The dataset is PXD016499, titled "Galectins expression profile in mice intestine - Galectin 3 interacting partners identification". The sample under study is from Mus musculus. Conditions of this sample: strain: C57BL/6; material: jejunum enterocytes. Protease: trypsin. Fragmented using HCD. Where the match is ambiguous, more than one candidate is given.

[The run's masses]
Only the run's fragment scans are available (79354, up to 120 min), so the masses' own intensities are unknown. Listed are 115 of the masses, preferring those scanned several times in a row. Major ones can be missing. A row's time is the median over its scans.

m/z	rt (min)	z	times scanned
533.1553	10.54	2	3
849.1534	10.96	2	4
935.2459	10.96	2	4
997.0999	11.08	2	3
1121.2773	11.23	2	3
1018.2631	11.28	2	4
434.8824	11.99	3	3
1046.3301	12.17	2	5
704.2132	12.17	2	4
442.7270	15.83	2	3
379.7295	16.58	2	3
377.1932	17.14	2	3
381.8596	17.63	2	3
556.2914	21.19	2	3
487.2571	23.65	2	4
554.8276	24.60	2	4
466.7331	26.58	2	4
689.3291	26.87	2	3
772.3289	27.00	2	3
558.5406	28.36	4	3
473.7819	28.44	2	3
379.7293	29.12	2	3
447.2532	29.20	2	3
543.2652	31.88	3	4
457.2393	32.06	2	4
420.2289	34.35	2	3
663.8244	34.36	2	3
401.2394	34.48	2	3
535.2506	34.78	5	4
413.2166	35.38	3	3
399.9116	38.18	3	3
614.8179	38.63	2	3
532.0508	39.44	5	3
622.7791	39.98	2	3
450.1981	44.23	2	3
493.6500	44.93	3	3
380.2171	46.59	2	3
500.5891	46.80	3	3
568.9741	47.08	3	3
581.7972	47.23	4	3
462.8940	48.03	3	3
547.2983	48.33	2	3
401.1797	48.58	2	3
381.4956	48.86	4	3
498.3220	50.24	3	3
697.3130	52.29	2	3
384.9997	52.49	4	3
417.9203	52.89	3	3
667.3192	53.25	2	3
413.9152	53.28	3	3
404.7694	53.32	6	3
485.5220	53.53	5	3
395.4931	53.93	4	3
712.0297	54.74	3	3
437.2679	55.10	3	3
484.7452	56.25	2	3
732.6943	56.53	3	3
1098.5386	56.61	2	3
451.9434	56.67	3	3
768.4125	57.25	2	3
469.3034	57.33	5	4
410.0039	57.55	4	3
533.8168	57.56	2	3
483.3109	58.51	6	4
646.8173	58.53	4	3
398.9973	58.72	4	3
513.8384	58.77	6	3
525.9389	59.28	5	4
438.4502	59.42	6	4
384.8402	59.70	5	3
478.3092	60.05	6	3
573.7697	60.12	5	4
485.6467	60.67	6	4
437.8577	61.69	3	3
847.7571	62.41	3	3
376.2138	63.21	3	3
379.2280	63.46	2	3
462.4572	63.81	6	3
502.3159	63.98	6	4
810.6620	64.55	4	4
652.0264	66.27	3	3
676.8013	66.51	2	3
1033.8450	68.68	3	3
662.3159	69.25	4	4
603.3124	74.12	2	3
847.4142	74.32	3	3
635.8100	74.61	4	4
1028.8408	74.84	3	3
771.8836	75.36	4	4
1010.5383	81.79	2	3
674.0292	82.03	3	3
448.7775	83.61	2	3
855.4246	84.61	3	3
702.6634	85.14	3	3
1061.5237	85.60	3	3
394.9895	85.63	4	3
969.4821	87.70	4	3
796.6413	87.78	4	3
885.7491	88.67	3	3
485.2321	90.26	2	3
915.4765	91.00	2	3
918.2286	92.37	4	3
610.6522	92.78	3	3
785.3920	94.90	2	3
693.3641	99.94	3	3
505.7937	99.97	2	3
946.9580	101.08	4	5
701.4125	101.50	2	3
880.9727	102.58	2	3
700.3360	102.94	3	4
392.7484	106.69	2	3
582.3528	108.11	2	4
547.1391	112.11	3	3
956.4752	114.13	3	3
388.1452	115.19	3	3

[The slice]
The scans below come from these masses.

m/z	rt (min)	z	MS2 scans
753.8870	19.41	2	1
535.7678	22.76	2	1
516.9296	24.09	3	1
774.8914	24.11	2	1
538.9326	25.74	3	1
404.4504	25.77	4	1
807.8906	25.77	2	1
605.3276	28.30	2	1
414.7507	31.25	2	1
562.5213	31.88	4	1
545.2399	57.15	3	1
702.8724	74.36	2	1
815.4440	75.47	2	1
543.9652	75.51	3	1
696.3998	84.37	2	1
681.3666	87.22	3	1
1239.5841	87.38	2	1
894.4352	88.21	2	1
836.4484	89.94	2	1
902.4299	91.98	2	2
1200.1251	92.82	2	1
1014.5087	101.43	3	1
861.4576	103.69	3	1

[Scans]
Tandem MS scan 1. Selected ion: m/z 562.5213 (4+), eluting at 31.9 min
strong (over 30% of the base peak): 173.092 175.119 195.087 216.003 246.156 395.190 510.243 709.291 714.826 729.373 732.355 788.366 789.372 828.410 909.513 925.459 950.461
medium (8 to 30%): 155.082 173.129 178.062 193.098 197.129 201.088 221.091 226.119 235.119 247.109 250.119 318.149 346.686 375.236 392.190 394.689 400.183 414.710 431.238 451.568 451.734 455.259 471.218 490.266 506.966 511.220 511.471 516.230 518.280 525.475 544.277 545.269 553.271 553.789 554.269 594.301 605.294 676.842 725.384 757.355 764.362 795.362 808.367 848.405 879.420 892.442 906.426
Interpretation: GHGGKPWVSDFNHPHYQAGR (very likely)
Peak assignments:
175.119,y1
431.238,y4
594.301,y5
828.410,y7
414.710,y7 2+
714.826,y12 2+
764.362,y13 2+
195.087,b2

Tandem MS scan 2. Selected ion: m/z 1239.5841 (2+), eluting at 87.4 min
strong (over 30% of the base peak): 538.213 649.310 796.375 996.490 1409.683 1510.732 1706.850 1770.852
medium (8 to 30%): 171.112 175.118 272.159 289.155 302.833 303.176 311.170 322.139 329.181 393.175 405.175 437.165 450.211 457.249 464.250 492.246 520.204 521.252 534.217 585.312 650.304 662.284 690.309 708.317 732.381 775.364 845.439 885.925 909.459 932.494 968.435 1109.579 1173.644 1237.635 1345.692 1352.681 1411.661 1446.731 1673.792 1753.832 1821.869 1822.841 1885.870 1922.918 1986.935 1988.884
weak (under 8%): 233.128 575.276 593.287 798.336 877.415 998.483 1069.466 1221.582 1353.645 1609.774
Interpretation: AVTGYTDPYTGDQISLFQAM[Oxidation]QR (near certain)
Peak assignments:
175.118,y1
303.176,y2
450.211,y3
521.252,y4
649.310,y5
796.375,y6
909.459,y7
996.490,y8
1109.579,y9
1237.635,y10
1409.683,y12
1510.732,y13
1673.792,y14
1770.852,y15
885.925,y15 2+
1885.870,y16
1986.935,y17
171.112,b2
272.159,b3
329.181,b4
492.246,b5
593.287,b6
708.317,b7
968.435,b9
457.249,y4-CH4SO
585.312,y5-CH4SO
732.381,y6-CH4SO
932.494,y8-CH4SO
1345.692,y12-CH4SO
1446.731,y13-CH4SO
1706.850,y15-CH4SO
1753.832,y15-NH3
877.415,y15-NH3 2+
1821.869,y16-CH4SO
1922.918,y17-CH4SO
311.170,b4-H2O
575.276,b6-H2O
690.309,b7-H2O
464.250,a5
322.139,int. TGY
437.165,int. GYTD
534.217,int. PYTGD

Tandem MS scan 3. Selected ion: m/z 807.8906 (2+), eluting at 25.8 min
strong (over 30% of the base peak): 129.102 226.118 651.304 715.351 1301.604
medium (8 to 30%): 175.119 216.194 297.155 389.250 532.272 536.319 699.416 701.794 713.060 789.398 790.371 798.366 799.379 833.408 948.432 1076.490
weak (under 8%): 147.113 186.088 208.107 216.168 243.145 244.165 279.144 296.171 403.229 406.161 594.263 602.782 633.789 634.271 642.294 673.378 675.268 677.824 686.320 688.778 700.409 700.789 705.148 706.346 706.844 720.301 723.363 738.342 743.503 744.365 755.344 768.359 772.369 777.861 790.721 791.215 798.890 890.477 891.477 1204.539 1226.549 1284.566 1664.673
Interpretation: ANKPQQDC[Carbamidomethyl]HFTIR (near certain)
Peak assignments:
175.119,y1
389.250,y3
536.319,y4
673.378,y5
833.408,y6
948.432,y7
1076.490,y8
1204.539,y9
602.782,y9 2+
1301.604,y10
651.304,y10 2+
715.351,y11 2+
772.369,y12 2+
186.088,b2
1226.549,b10
594.263,y9-NH3 2+
1284.566,y10-NH3
642.294,y10-H2O 2+
706.346,y11-H2O 2+
706.844,y11-NH3 2+
296.171,b3-H2O
297.155,b3-NH3
798.890,prec-H2O 2+
799.379,prec-NH3 2+
226.118,int. PQ
243.145,int. NK

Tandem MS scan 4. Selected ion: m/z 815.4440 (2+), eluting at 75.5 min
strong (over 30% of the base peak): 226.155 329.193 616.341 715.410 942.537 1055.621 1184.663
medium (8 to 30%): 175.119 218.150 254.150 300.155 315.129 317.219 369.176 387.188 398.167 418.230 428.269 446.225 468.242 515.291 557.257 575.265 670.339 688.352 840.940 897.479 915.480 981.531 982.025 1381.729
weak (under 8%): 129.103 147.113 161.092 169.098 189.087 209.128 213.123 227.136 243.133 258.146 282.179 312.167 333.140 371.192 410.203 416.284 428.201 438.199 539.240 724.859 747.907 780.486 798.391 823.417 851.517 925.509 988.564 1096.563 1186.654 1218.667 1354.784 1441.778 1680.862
Interpretation: TSSGLELQVVTSVPGR (near certain)
Peak assignments:
175.119,y1
329.193,y3
515.291,y5
616.341,y6
715.410,y7
942.537,y9
1055.621,y10
1184.663,y11
189.087,b2
333.140,b4
446.225,b5
575.265,b6
688.352,b7
915.480,b9
312.167,y3-NH3
925.509,y9-NH3
315.129,b4-H2O
557.257,b6-H2O
670.339,b7-H2O
1381.729,b14-NH3
161.092,a2
418.230,a5
243.133,int. LE
254.150,int. VPG
258.146,int. SGL
300.155,int. GLE
371.192,int. ELQ
387.188,int. SGLE

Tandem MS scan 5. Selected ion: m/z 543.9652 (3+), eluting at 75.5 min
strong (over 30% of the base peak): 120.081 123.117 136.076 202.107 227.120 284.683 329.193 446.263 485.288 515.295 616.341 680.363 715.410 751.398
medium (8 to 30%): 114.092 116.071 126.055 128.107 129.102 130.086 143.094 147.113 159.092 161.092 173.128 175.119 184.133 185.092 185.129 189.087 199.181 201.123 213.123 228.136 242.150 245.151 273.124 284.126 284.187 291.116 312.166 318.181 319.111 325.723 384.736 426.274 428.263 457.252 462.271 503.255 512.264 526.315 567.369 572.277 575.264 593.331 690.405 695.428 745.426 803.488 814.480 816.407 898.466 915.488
Same neutral mass as scan 4, in a different charge state and at about the same time. The peaks in common include that scan's b2, b6, b9, y1, y3, y5, y6 and y7.
Interpretation: TSSGLELQVVTSVPGR (near certain)
Peak assignments:
175.119,y1
329.193,y3
428.263,y4
515.295,y5
616.341,y6
715.410,y7
814.480,y8
189.087,b2
575.264,b6
816.407,b8
915.488,b9
312.166,y3-NH3
161.092,a2

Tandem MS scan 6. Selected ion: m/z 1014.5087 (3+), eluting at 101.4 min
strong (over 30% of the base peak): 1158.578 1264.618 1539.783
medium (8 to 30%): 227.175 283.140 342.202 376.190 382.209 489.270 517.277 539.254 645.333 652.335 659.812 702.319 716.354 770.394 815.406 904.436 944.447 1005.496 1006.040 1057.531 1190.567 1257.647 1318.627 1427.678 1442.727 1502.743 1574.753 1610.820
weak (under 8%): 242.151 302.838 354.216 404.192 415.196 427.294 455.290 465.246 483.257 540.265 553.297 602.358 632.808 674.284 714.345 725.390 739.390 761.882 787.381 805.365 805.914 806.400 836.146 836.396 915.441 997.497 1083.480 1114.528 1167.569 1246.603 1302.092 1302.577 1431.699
Interpretation: FGAQLQC[Carbamidomethyl]VTGQQLAPGQVTLEIYYGGSR (near certain)
Peak assignments:
376.190,y4
539.254,y5
702.319,y6
815.406,y7
944.447,y8
1057.531,y9
1158.578,y10
1257.647,y11
1442.727,y13
1539.783,y14
770.394,y14 2+
1610.820,y15
805.914,y15 2+
404.192,b4
517.277,b5
645.333,b6
805.365,b7
904.436,b8
1190.567,b11
1318.627,b12
1431.699,b13
1502.743,b14
761.882,y14-NH3 2+
242.151,int. QL
283.140,int. PGQ
382.209,int. PGQV
415.196,int. TGQQ
483.257,int. PGQVT

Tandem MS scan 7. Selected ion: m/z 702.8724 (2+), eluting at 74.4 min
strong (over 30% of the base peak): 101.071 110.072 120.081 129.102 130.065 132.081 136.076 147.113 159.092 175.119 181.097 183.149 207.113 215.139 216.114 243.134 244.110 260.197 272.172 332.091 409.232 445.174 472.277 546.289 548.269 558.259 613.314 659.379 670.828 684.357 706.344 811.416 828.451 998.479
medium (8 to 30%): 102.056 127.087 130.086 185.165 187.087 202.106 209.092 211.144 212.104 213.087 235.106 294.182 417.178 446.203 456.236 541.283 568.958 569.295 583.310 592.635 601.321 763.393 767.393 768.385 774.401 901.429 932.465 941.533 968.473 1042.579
Interpretation: SFQTINIEPDIK (near certain)
Peak assignments:
147.113,y1
260.197,y2
472.277,y4
601.321,y5
828.451,y7
941.533,y8
1042.579,y9
235.106,b2
129.102,y1-H2O
130.086,y1-NH3
583.310,y5-H2O
811.416,y7-NH3
446.203,b4-H2O
207.113,a2
101.071,immonium Q
102.056,immonium E
120.081,immonium F

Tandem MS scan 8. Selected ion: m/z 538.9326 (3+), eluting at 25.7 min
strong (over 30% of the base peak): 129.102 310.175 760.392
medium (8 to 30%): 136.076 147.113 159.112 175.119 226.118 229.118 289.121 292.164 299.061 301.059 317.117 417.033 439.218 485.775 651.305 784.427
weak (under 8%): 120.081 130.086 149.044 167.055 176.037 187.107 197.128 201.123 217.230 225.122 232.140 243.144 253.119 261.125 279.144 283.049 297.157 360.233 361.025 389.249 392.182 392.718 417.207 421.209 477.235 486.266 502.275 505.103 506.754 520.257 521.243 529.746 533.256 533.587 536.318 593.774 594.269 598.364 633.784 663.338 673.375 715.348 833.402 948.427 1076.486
The same neutral mass as scan 3, at another charge and at about the same time. Shared peaks include scan 3's y3, y4, y5, y6, y7, y8, y10 2+ and y11 2+.
Interpretation: ANKPQQDC[Carbamidomethyl]HFTIR (very likely)
Peak assignments:
175.119,y1
389.249,y3
536.318,y4
673.375,y5
833.402,y6
417.207,y6 2+
948.427,y7
1076.486,y8
651.305,y10 2+
715.348,y11 2+
477.235,y11 3+
529.746,y8-H2O 2+
593.774,y9-H2O 2+
594.269,y9-NH3 2+
297.157,b3-NH3
533.256,prec-NH3 3+
120.081,immonium F
533.587,prec-NH3 3+ M+1

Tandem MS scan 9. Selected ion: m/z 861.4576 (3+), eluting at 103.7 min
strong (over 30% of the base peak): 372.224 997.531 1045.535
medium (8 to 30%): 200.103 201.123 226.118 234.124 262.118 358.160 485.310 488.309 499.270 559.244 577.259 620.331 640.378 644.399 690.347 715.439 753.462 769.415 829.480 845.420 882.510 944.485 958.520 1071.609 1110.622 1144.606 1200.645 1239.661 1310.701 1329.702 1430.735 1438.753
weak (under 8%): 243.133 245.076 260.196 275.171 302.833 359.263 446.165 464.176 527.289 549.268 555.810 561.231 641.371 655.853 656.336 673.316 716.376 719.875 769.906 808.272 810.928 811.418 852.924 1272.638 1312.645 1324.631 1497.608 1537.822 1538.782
Interpretation: RIQEIIEDLEAQVTVEC[Carbamidomethyl]AIPQK (near certain)
Peak assignments:
275.171,y2
372.224,y3
485.310,y4
716.376,y6
845.420,y7
944.485,y8
1045.535,y9
1144.606,y10
527.289,b4
640.378,b5
753.462,b6
882.510,b7
997.531,b8
499.270,b8 2+
1110.622,b9
555.810,b9 2+
1239.661,b10
620.331,b10 2+
1310.701,b11
655.853,b11 2+
1438.753,b12
719.875,b12 2+
1537.822,b13
769.415,b13 2+
810.928,b14-H2O 2+
811.418,b14-NH3 2+
200.103,int. AQ
201.123,int. VT
226.118,int. PQ
243.133,int. EI
245.076,int. ED
358.160,int. IED

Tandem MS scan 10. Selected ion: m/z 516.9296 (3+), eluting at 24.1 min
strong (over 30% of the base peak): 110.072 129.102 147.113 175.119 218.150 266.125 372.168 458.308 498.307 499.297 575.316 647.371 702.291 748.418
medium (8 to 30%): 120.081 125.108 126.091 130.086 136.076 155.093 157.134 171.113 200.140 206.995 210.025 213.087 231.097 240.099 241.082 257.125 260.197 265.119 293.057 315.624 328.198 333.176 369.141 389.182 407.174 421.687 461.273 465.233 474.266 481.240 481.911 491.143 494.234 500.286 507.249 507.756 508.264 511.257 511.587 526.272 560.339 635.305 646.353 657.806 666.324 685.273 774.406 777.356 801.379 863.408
Interpretation: [Acetyl]-KETEGDVTSVKDAK (very likely)
Peak assignments:
147.113,y1
218.150,y2
333.176,y3
461.273,y4
560.339,y5
647.371,y6
748.418,y7
171.113,b1
702.291,b6
666.324,b12 2+
129.102,y1-H2O
130.086,y1-NH3
200.140,y2-H2O
685.273,b6-NH3
657.806,b12-NH3 2+
511.257,prec-NH3 3+
511.587,prec-NH3 3+ M+1

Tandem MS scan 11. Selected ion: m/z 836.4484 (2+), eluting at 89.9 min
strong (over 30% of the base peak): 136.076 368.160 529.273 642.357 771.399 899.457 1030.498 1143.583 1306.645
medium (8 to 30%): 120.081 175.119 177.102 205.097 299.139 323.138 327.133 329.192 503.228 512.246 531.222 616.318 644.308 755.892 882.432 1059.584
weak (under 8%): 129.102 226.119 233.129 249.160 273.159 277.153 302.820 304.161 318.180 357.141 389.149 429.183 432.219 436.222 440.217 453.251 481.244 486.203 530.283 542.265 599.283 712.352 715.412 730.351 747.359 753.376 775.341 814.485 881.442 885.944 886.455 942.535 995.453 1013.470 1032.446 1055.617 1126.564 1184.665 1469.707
Interpretation: [Acetyl]-TSSGLELQVVTSVPGR (toss-up)
Peak assignments:
175.119,y1
329.192,y3
715.412,y7
814.485,y8
942.535,y9
1055.617,y10
1184.665,y11
730.351,b7
357.141,b4-H2O
712.352,b7-H2O

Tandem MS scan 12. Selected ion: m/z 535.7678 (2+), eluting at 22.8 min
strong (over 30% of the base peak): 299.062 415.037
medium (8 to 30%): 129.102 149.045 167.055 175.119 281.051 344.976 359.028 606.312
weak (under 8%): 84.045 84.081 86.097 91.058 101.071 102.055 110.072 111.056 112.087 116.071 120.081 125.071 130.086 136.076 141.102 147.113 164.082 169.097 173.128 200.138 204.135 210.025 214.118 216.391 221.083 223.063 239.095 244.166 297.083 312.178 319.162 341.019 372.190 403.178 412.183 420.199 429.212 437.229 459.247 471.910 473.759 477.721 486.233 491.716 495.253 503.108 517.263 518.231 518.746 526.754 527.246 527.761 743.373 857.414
Interpretation: VNNHFFHR (near certain)
Peak assignments:
175.119,y1
312.178,y2
459.247,y3
606.312,y4
743.373,y5
372.190,y5 2+
857.414,y6
429.212,y6 2+
486.233,y7 2+
214.118,b2
477.721,y7-NH3 2+
110.072,immonium H
112.087,immonium R-NH3
120.081,immonium F

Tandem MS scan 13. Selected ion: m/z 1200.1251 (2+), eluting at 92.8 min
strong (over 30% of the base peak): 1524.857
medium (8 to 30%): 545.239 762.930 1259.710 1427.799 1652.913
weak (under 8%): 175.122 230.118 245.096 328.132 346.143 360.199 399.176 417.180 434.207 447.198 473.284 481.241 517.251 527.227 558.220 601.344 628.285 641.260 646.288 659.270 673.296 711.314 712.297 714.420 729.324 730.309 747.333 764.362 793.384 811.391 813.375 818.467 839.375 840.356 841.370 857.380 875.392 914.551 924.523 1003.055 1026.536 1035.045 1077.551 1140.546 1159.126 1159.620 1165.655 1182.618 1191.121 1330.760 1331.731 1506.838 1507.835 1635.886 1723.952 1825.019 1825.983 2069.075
Interpretation: QTTPM[Oxidation]TAQPPAPTFSLLQIGQR (near certain)
Peak assignments:
175.122,y1
360.199,y3
473.284,y4
601.344,y5
714.420,y6
914.551,y8
1259.710,y11
1330.760,y12
1427.799,y13
1524.857,y14
762.930,y14 2+
1652.913,y15
1723.952,y16
1825.019,y17
2069.075,y19
1035.045,y19 2+
230.118,b2
747.333,b7
875.392,b8
1140.546,b11
1506.838,y14-H2O
1507.835,y14-NH3
1635.886,y15-NH3
1026.536,y19-NH3 2+
558.220,b5-NH3
659.270,b6-NH3
729.324,b7-H2O
730.309,b7-NH3
811.391,b8-CH4SO
857.380,b8-H2O
1191.121,prec-H2O 2+
245.096,int. PM[Oxidation]
328.132,int. TPM[Oxidation]-H2O
346.143,int. TPM[Oxidation]
417.180,int. PM[Oxidation]TA
545.239,int. PM[Oxidation]TAQ

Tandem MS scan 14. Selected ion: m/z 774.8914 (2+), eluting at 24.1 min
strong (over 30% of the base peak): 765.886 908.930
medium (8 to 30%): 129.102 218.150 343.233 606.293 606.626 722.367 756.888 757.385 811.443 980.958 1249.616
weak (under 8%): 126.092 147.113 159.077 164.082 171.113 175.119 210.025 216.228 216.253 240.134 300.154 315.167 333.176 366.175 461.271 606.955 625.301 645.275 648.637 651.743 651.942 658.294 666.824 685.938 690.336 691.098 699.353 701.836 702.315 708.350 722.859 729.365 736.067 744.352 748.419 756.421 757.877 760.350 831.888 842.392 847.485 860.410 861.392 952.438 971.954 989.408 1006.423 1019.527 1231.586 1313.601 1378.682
Same neutral mass as scan 10, at another charge and at about the same time. Shared peaks include that scan's b1, y1, y2, y3, y4 and y7.
Interpretation: [Acetyl]-KETEGDVTSVKDAK (very likely)
Peak assignments:
147.113,y1
218.150,y2
333.176,y3
461.271,y4
748.419,y7
847.485,y8
1019.527,y10
1249.616,y12
171.113,b1
300.154,b2
701.836,b13 2+
129.102,y1-H2O
315.167,y3-H2O
765.886,prec-H2O 2+

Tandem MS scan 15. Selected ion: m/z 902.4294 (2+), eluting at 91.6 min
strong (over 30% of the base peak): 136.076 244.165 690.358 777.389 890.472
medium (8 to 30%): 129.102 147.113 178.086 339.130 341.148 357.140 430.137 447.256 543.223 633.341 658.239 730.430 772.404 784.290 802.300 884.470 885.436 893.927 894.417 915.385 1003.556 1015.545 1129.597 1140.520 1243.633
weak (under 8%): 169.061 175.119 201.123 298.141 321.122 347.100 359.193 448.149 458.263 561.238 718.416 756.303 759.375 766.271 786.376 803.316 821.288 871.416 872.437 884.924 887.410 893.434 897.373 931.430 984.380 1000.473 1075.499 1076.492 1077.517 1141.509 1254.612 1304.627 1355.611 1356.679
Interpretation: [Acetyl]-SGC[Carbamidomethyl]TINNPAEFIVDPK (very likely)
Peak assignments:
147.113,y1
244.165,y2
359.193,y3
458.263,y4
718.416,y6
1015.545,y9
1129.597,y10
1243.633,y11
347.100,b3
448.149,b4
561.238,b5
129.102,y1-H2O
169.061,b2-H2O
430.137,b4-H2O
543.223,b5-H2O
893.434,prec-H2O 2+
893.927,prec-NH3 2+
298.141,int. PAE

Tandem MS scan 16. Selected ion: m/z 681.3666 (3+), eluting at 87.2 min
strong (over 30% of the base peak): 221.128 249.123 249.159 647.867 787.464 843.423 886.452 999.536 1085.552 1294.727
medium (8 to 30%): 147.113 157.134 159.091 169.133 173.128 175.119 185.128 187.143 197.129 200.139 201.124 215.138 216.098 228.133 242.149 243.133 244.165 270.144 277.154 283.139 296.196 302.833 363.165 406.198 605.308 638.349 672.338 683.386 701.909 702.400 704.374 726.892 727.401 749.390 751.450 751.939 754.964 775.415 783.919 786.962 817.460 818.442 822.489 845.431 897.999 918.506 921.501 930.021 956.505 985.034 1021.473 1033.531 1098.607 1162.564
Interpretation: TFNLNSAPVVLHQEFLGR (near certain)
Peak assignments:
175.119,y1
749.390,y6
886.452,y7
999.536,y8
1098.607,y9
1294.727,y11
647.867,y11 2+
683.386,y12 2+
726.892,y13 2+
783.919,y14 2+
249.123,b2
363.165,b3
775.415,y14-NH3 2+
638.349,b12-H2O 2+
221.128,a2
296.196,int. PVV

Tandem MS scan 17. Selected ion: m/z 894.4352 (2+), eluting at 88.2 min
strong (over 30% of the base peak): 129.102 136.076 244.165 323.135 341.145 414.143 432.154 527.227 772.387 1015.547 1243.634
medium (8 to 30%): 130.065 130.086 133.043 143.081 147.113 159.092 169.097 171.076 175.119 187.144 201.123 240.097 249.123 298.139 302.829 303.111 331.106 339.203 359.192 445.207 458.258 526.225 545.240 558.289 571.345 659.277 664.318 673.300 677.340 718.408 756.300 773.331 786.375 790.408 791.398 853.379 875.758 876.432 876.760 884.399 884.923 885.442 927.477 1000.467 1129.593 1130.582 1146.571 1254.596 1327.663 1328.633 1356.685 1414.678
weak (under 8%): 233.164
Against scan 15, this peptide measures about 15.99 Da lighter. Recurring here: scan 15's y1, y2, y3, y4, y6, y9, y10 and y11. Moved by the same mass: that scan's b3 to 331.106, b4 to 432.154, b5 to 545.240.
Interpretation: [Delta:H(2)C(2)]-SGC[Carbamidomethyl]TINNPAEFIVDPK (very likely)
Peak assignments:
147.113,y1
244.165,y2
359.192,y3
458.258,y4
571.345,y5
718.408,y6
1015.547,y9
1129.593,y10
1243.634,y11
171.076,b2
331.106,b3
432.154,b4
545.240,b5
659.277,b6
773.331,b7
129.102,y1-H2O
130.086,y1-NH3
414.143,b4-H2O
527.227,b5-H2O
756.300,b7-NH3
143.081,a2
303.111,a3
885.442,prec-H2O 2+
169.097,int. PA
298.139,int. PAE
445.207,int. PAEF
558.289,int. PAEFI
133.043,immonium C(cam)

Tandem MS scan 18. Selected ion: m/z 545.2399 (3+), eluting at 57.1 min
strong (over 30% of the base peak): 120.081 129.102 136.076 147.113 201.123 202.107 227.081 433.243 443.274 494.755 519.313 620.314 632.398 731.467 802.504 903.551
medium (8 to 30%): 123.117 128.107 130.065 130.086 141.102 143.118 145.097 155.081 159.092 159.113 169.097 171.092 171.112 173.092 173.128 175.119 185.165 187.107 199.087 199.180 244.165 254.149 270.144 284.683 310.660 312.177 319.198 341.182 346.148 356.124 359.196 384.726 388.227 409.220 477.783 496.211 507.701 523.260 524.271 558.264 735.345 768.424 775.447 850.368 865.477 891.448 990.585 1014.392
Interpretation: FGEYHKDDPNSFR, carrying a sodium ion in place of a proton (+21.982 Da) at an undetermined site (very likely)
Peak assignments:
175.119,y1
409.220,y3
523.260,y4
620.314,y5
310.660,y5 2+
735.345,y6
850.368,y7
558.264,y9 2+
356.124,b3
1014.392,b8
507.701,b8 2+
496.211,int. HKDD
120.081,immonium F
136.076,immonium Y

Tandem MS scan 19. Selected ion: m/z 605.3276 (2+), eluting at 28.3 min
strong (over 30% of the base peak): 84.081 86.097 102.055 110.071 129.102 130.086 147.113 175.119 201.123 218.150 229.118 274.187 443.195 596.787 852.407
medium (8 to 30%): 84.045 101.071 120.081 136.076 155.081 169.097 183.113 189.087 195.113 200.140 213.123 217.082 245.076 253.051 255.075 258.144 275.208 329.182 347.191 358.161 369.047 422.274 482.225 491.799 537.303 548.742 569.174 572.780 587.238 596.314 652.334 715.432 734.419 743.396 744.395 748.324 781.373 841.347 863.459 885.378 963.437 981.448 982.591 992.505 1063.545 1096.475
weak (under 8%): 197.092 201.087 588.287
Interpretation: RTIYTVEEAK (very likely)
Peak assignments:
147.113,y1
218.150,y2
347.191,y3
734.419,b6
863.459,b7
992.505,b8
1063.545,b9
129.102,y1-H2O
130.086,y1-NH3
200.140,y2-H2O
201.123,y2-NH3
329.182,y3-H2O
358.161,int. VEE
84.045,immonium E-H2O
84.081,immonium K-NH3
86.097,immonium L/I
102.055,immonium E
136.076,immonium Y

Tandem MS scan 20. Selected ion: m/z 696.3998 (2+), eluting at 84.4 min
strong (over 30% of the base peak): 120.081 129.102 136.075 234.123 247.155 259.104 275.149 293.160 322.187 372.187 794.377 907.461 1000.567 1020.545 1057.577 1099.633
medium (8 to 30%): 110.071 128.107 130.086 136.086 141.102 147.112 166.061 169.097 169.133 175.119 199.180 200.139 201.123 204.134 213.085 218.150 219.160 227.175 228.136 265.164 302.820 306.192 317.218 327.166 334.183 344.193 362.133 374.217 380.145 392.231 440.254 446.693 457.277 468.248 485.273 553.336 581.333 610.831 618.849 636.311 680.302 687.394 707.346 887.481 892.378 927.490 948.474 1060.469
Interpretation: [Acetyl]-IHVLEAQDLIAK (likely)
Peak assignments:
147.112,y1
218.150,y2
687.394,y6
887.481,y8
1000.567,y9
1099.633,y10
618.849,y11 2+
293.160,b2
392.231,b3
948.474,b8
129.102,y1-H2O
130.086,y1-NH3
200.139,y2-H2O
201.123,y2-NH3
275.149,b2-H2O
374.217,b3-H2O
344.193,b6-H2O 2+
128.107,a1
265.164,a2
110.071,immonium H

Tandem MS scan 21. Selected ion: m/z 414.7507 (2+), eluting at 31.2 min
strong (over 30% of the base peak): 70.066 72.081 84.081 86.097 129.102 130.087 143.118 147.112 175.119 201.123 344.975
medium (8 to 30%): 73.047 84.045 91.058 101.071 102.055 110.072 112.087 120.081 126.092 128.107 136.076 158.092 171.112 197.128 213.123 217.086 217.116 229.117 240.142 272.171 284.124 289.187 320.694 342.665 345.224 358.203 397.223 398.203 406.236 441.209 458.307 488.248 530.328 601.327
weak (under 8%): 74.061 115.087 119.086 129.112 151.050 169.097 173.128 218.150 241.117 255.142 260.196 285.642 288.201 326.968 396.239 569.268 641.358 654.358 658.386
Interpretation: GLQIQAAK (near certain)
Peak assignments:
147.112,y1
218.150,y2
289.187,y3
530.328,y5
658.386,y6
171.112,b2
129.102,y1-H2O
130.087,y1-NH3
201.123,y2-NH3
641.358,y6-NH3
143.118,a2
406.236,prec-NH3 2+
84.045,immonium Q-NH3
84.081,immonium K-NH3
86.097,immonium L/I
101.071,immonium Q

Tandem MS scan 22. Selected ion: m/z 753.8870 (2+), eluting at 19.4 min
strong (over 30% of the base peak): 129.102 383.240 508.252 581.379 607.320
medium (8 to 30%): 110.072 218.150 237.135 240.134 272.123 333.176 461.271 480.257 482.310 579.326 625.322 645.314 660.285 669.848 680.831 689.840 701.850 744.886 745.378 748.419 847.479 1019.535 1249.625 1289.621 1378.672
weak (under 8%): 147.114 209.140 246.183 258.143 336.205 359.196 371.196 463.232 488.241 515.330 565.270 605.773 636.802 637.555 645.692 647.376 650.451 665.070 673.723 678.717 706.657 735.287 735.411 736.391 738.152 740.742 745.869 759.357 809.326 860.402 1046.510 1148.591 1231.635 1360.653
Compared with scan 10, the neutral mass is about 42.01 Da lighter. Recurring here: that scan's y1, y2, y3, y4, y6 and y7. Shifted by that mass, divided by the ion's charge: that scan's b6 to 660.285, b12 2+ to 645.314.
Interpretation: KETEGDVTSVKDAK (near certain)
Peak assignments:
147.114,y1
218.150,y2
333.176,y3
461.271,y4
647.376,y6
748.419,y7
847.479,y8
1019.535,y10
1148.591,y11
1249.625,y12
625.322,y12 2+
1378.672,y13
689.840,y13 2+
258.143,b2
359.196,b3
488.241,b4
660.285,b6
759.357,b7
860.402,b8
1046.510,b10
1289.621,b12
645.314,b12 2+
1360.653,b13
680.831,b13 2+
129.102,y1-H2O
1231.635,y12-H2O
240.134,b2-H2O
636.802,b12-NH3 2+
744.886,prec-H2O 2+
745.378,prec-NH3 2+
272.123,int. GDV

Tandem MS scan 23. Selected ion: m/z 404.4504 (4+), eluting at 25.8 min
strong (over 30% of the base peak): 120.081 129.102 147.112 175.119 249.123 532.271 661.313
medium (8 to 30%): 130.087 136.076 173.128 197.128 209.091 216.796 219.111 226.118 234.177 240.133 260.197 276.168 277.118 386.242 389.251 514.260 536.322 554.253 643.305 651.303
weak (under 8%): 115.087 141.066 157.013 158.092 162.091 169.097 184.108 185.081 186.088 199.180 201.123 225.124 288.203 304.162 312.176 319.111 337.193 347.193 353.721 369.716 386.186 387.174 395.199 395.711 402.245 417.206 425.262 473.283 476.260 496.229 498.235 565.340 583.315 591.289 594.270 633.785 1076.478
Same neutral mass as scan 8, in a different charge state and at about the same time. Shared peaks include that scan's y1, y3, y4, y6 2+, y8 and y10 2+.
Interpretation: ANKPQQDC[Carbamidomethyl]HFTIR (near certain)
Peak assignments:
175.119,y1
288.203,y2
389.251,y3
536.322,y4
337.193,y5 2+
417.206,y6 2+
1076.478,y8
651.303,y10 2+
186.088,b2
594.270,y9-NH3 2+
158.092,a2
120.081,immonium F

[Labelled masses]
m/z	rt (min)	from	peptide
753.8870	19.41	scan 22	KETEGDVTSVKDAK
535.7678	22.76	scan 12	VNNHFFHR
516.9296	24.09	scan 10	[Acetyl]-KETEGDVTSVKDAK
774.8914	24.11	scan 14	[Acetyl]-KETEGDVTSVKDAK
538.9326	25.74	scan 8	ANKPQQDC[Carbamidomethyl]HFTIR
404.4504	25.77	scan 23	ANKPQQDC[Carbamidomethyl]HFTIR
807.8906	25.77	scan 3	ANKPQQDC[Carbamidomethyl]HFTIR
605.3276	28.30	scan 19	RTIYTVEEAK
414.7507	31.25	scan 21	GLQIQAAK
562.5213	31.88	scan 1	GHGGKPWVSDFNHPHYQAGR
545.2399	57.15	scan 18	FGEYHKDDPNSFR plus a sodium ion in place of a proton (+21.982 Da), site not determined
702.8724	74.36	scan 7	SFQTINIEPDIK
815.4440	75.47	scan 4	TSSGLELQVVTSVPGR
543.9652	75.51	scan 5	TSSGLELQVVTSVPGR
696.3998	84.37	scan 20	[Acetyl]-IHVLEAQDLIAK (uncertain)
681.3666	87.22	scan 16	TFNLNSAPVVLHQEFLGR
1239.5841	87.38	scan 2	AVTGYTDPYTGDQISLFQAM[Oxidation]QR
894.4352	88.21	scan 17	[Delta:H(2)C(2)]-SGC[Carbamidomethyl]TINNPAEFIVDPK
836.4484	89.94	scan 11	[Acetyl]-TSSGLELQVVTSVPGR (only a guess)
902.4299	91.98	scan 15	[Acetyl]-SGC[Carbamidomethyl]TINNPAEFIVDPK
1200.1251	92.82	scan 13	QTTPM[Oxidation]TAQPPAPTFSLLQIGQR
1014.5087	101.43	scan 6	FGAQLQC[Carbamidomethyl]VTGQQLAPGQVTLEIYYGGSR
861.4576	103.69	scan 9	RIQEIIEDLEAQVTVEC[Carbamidomethyl]AIPQK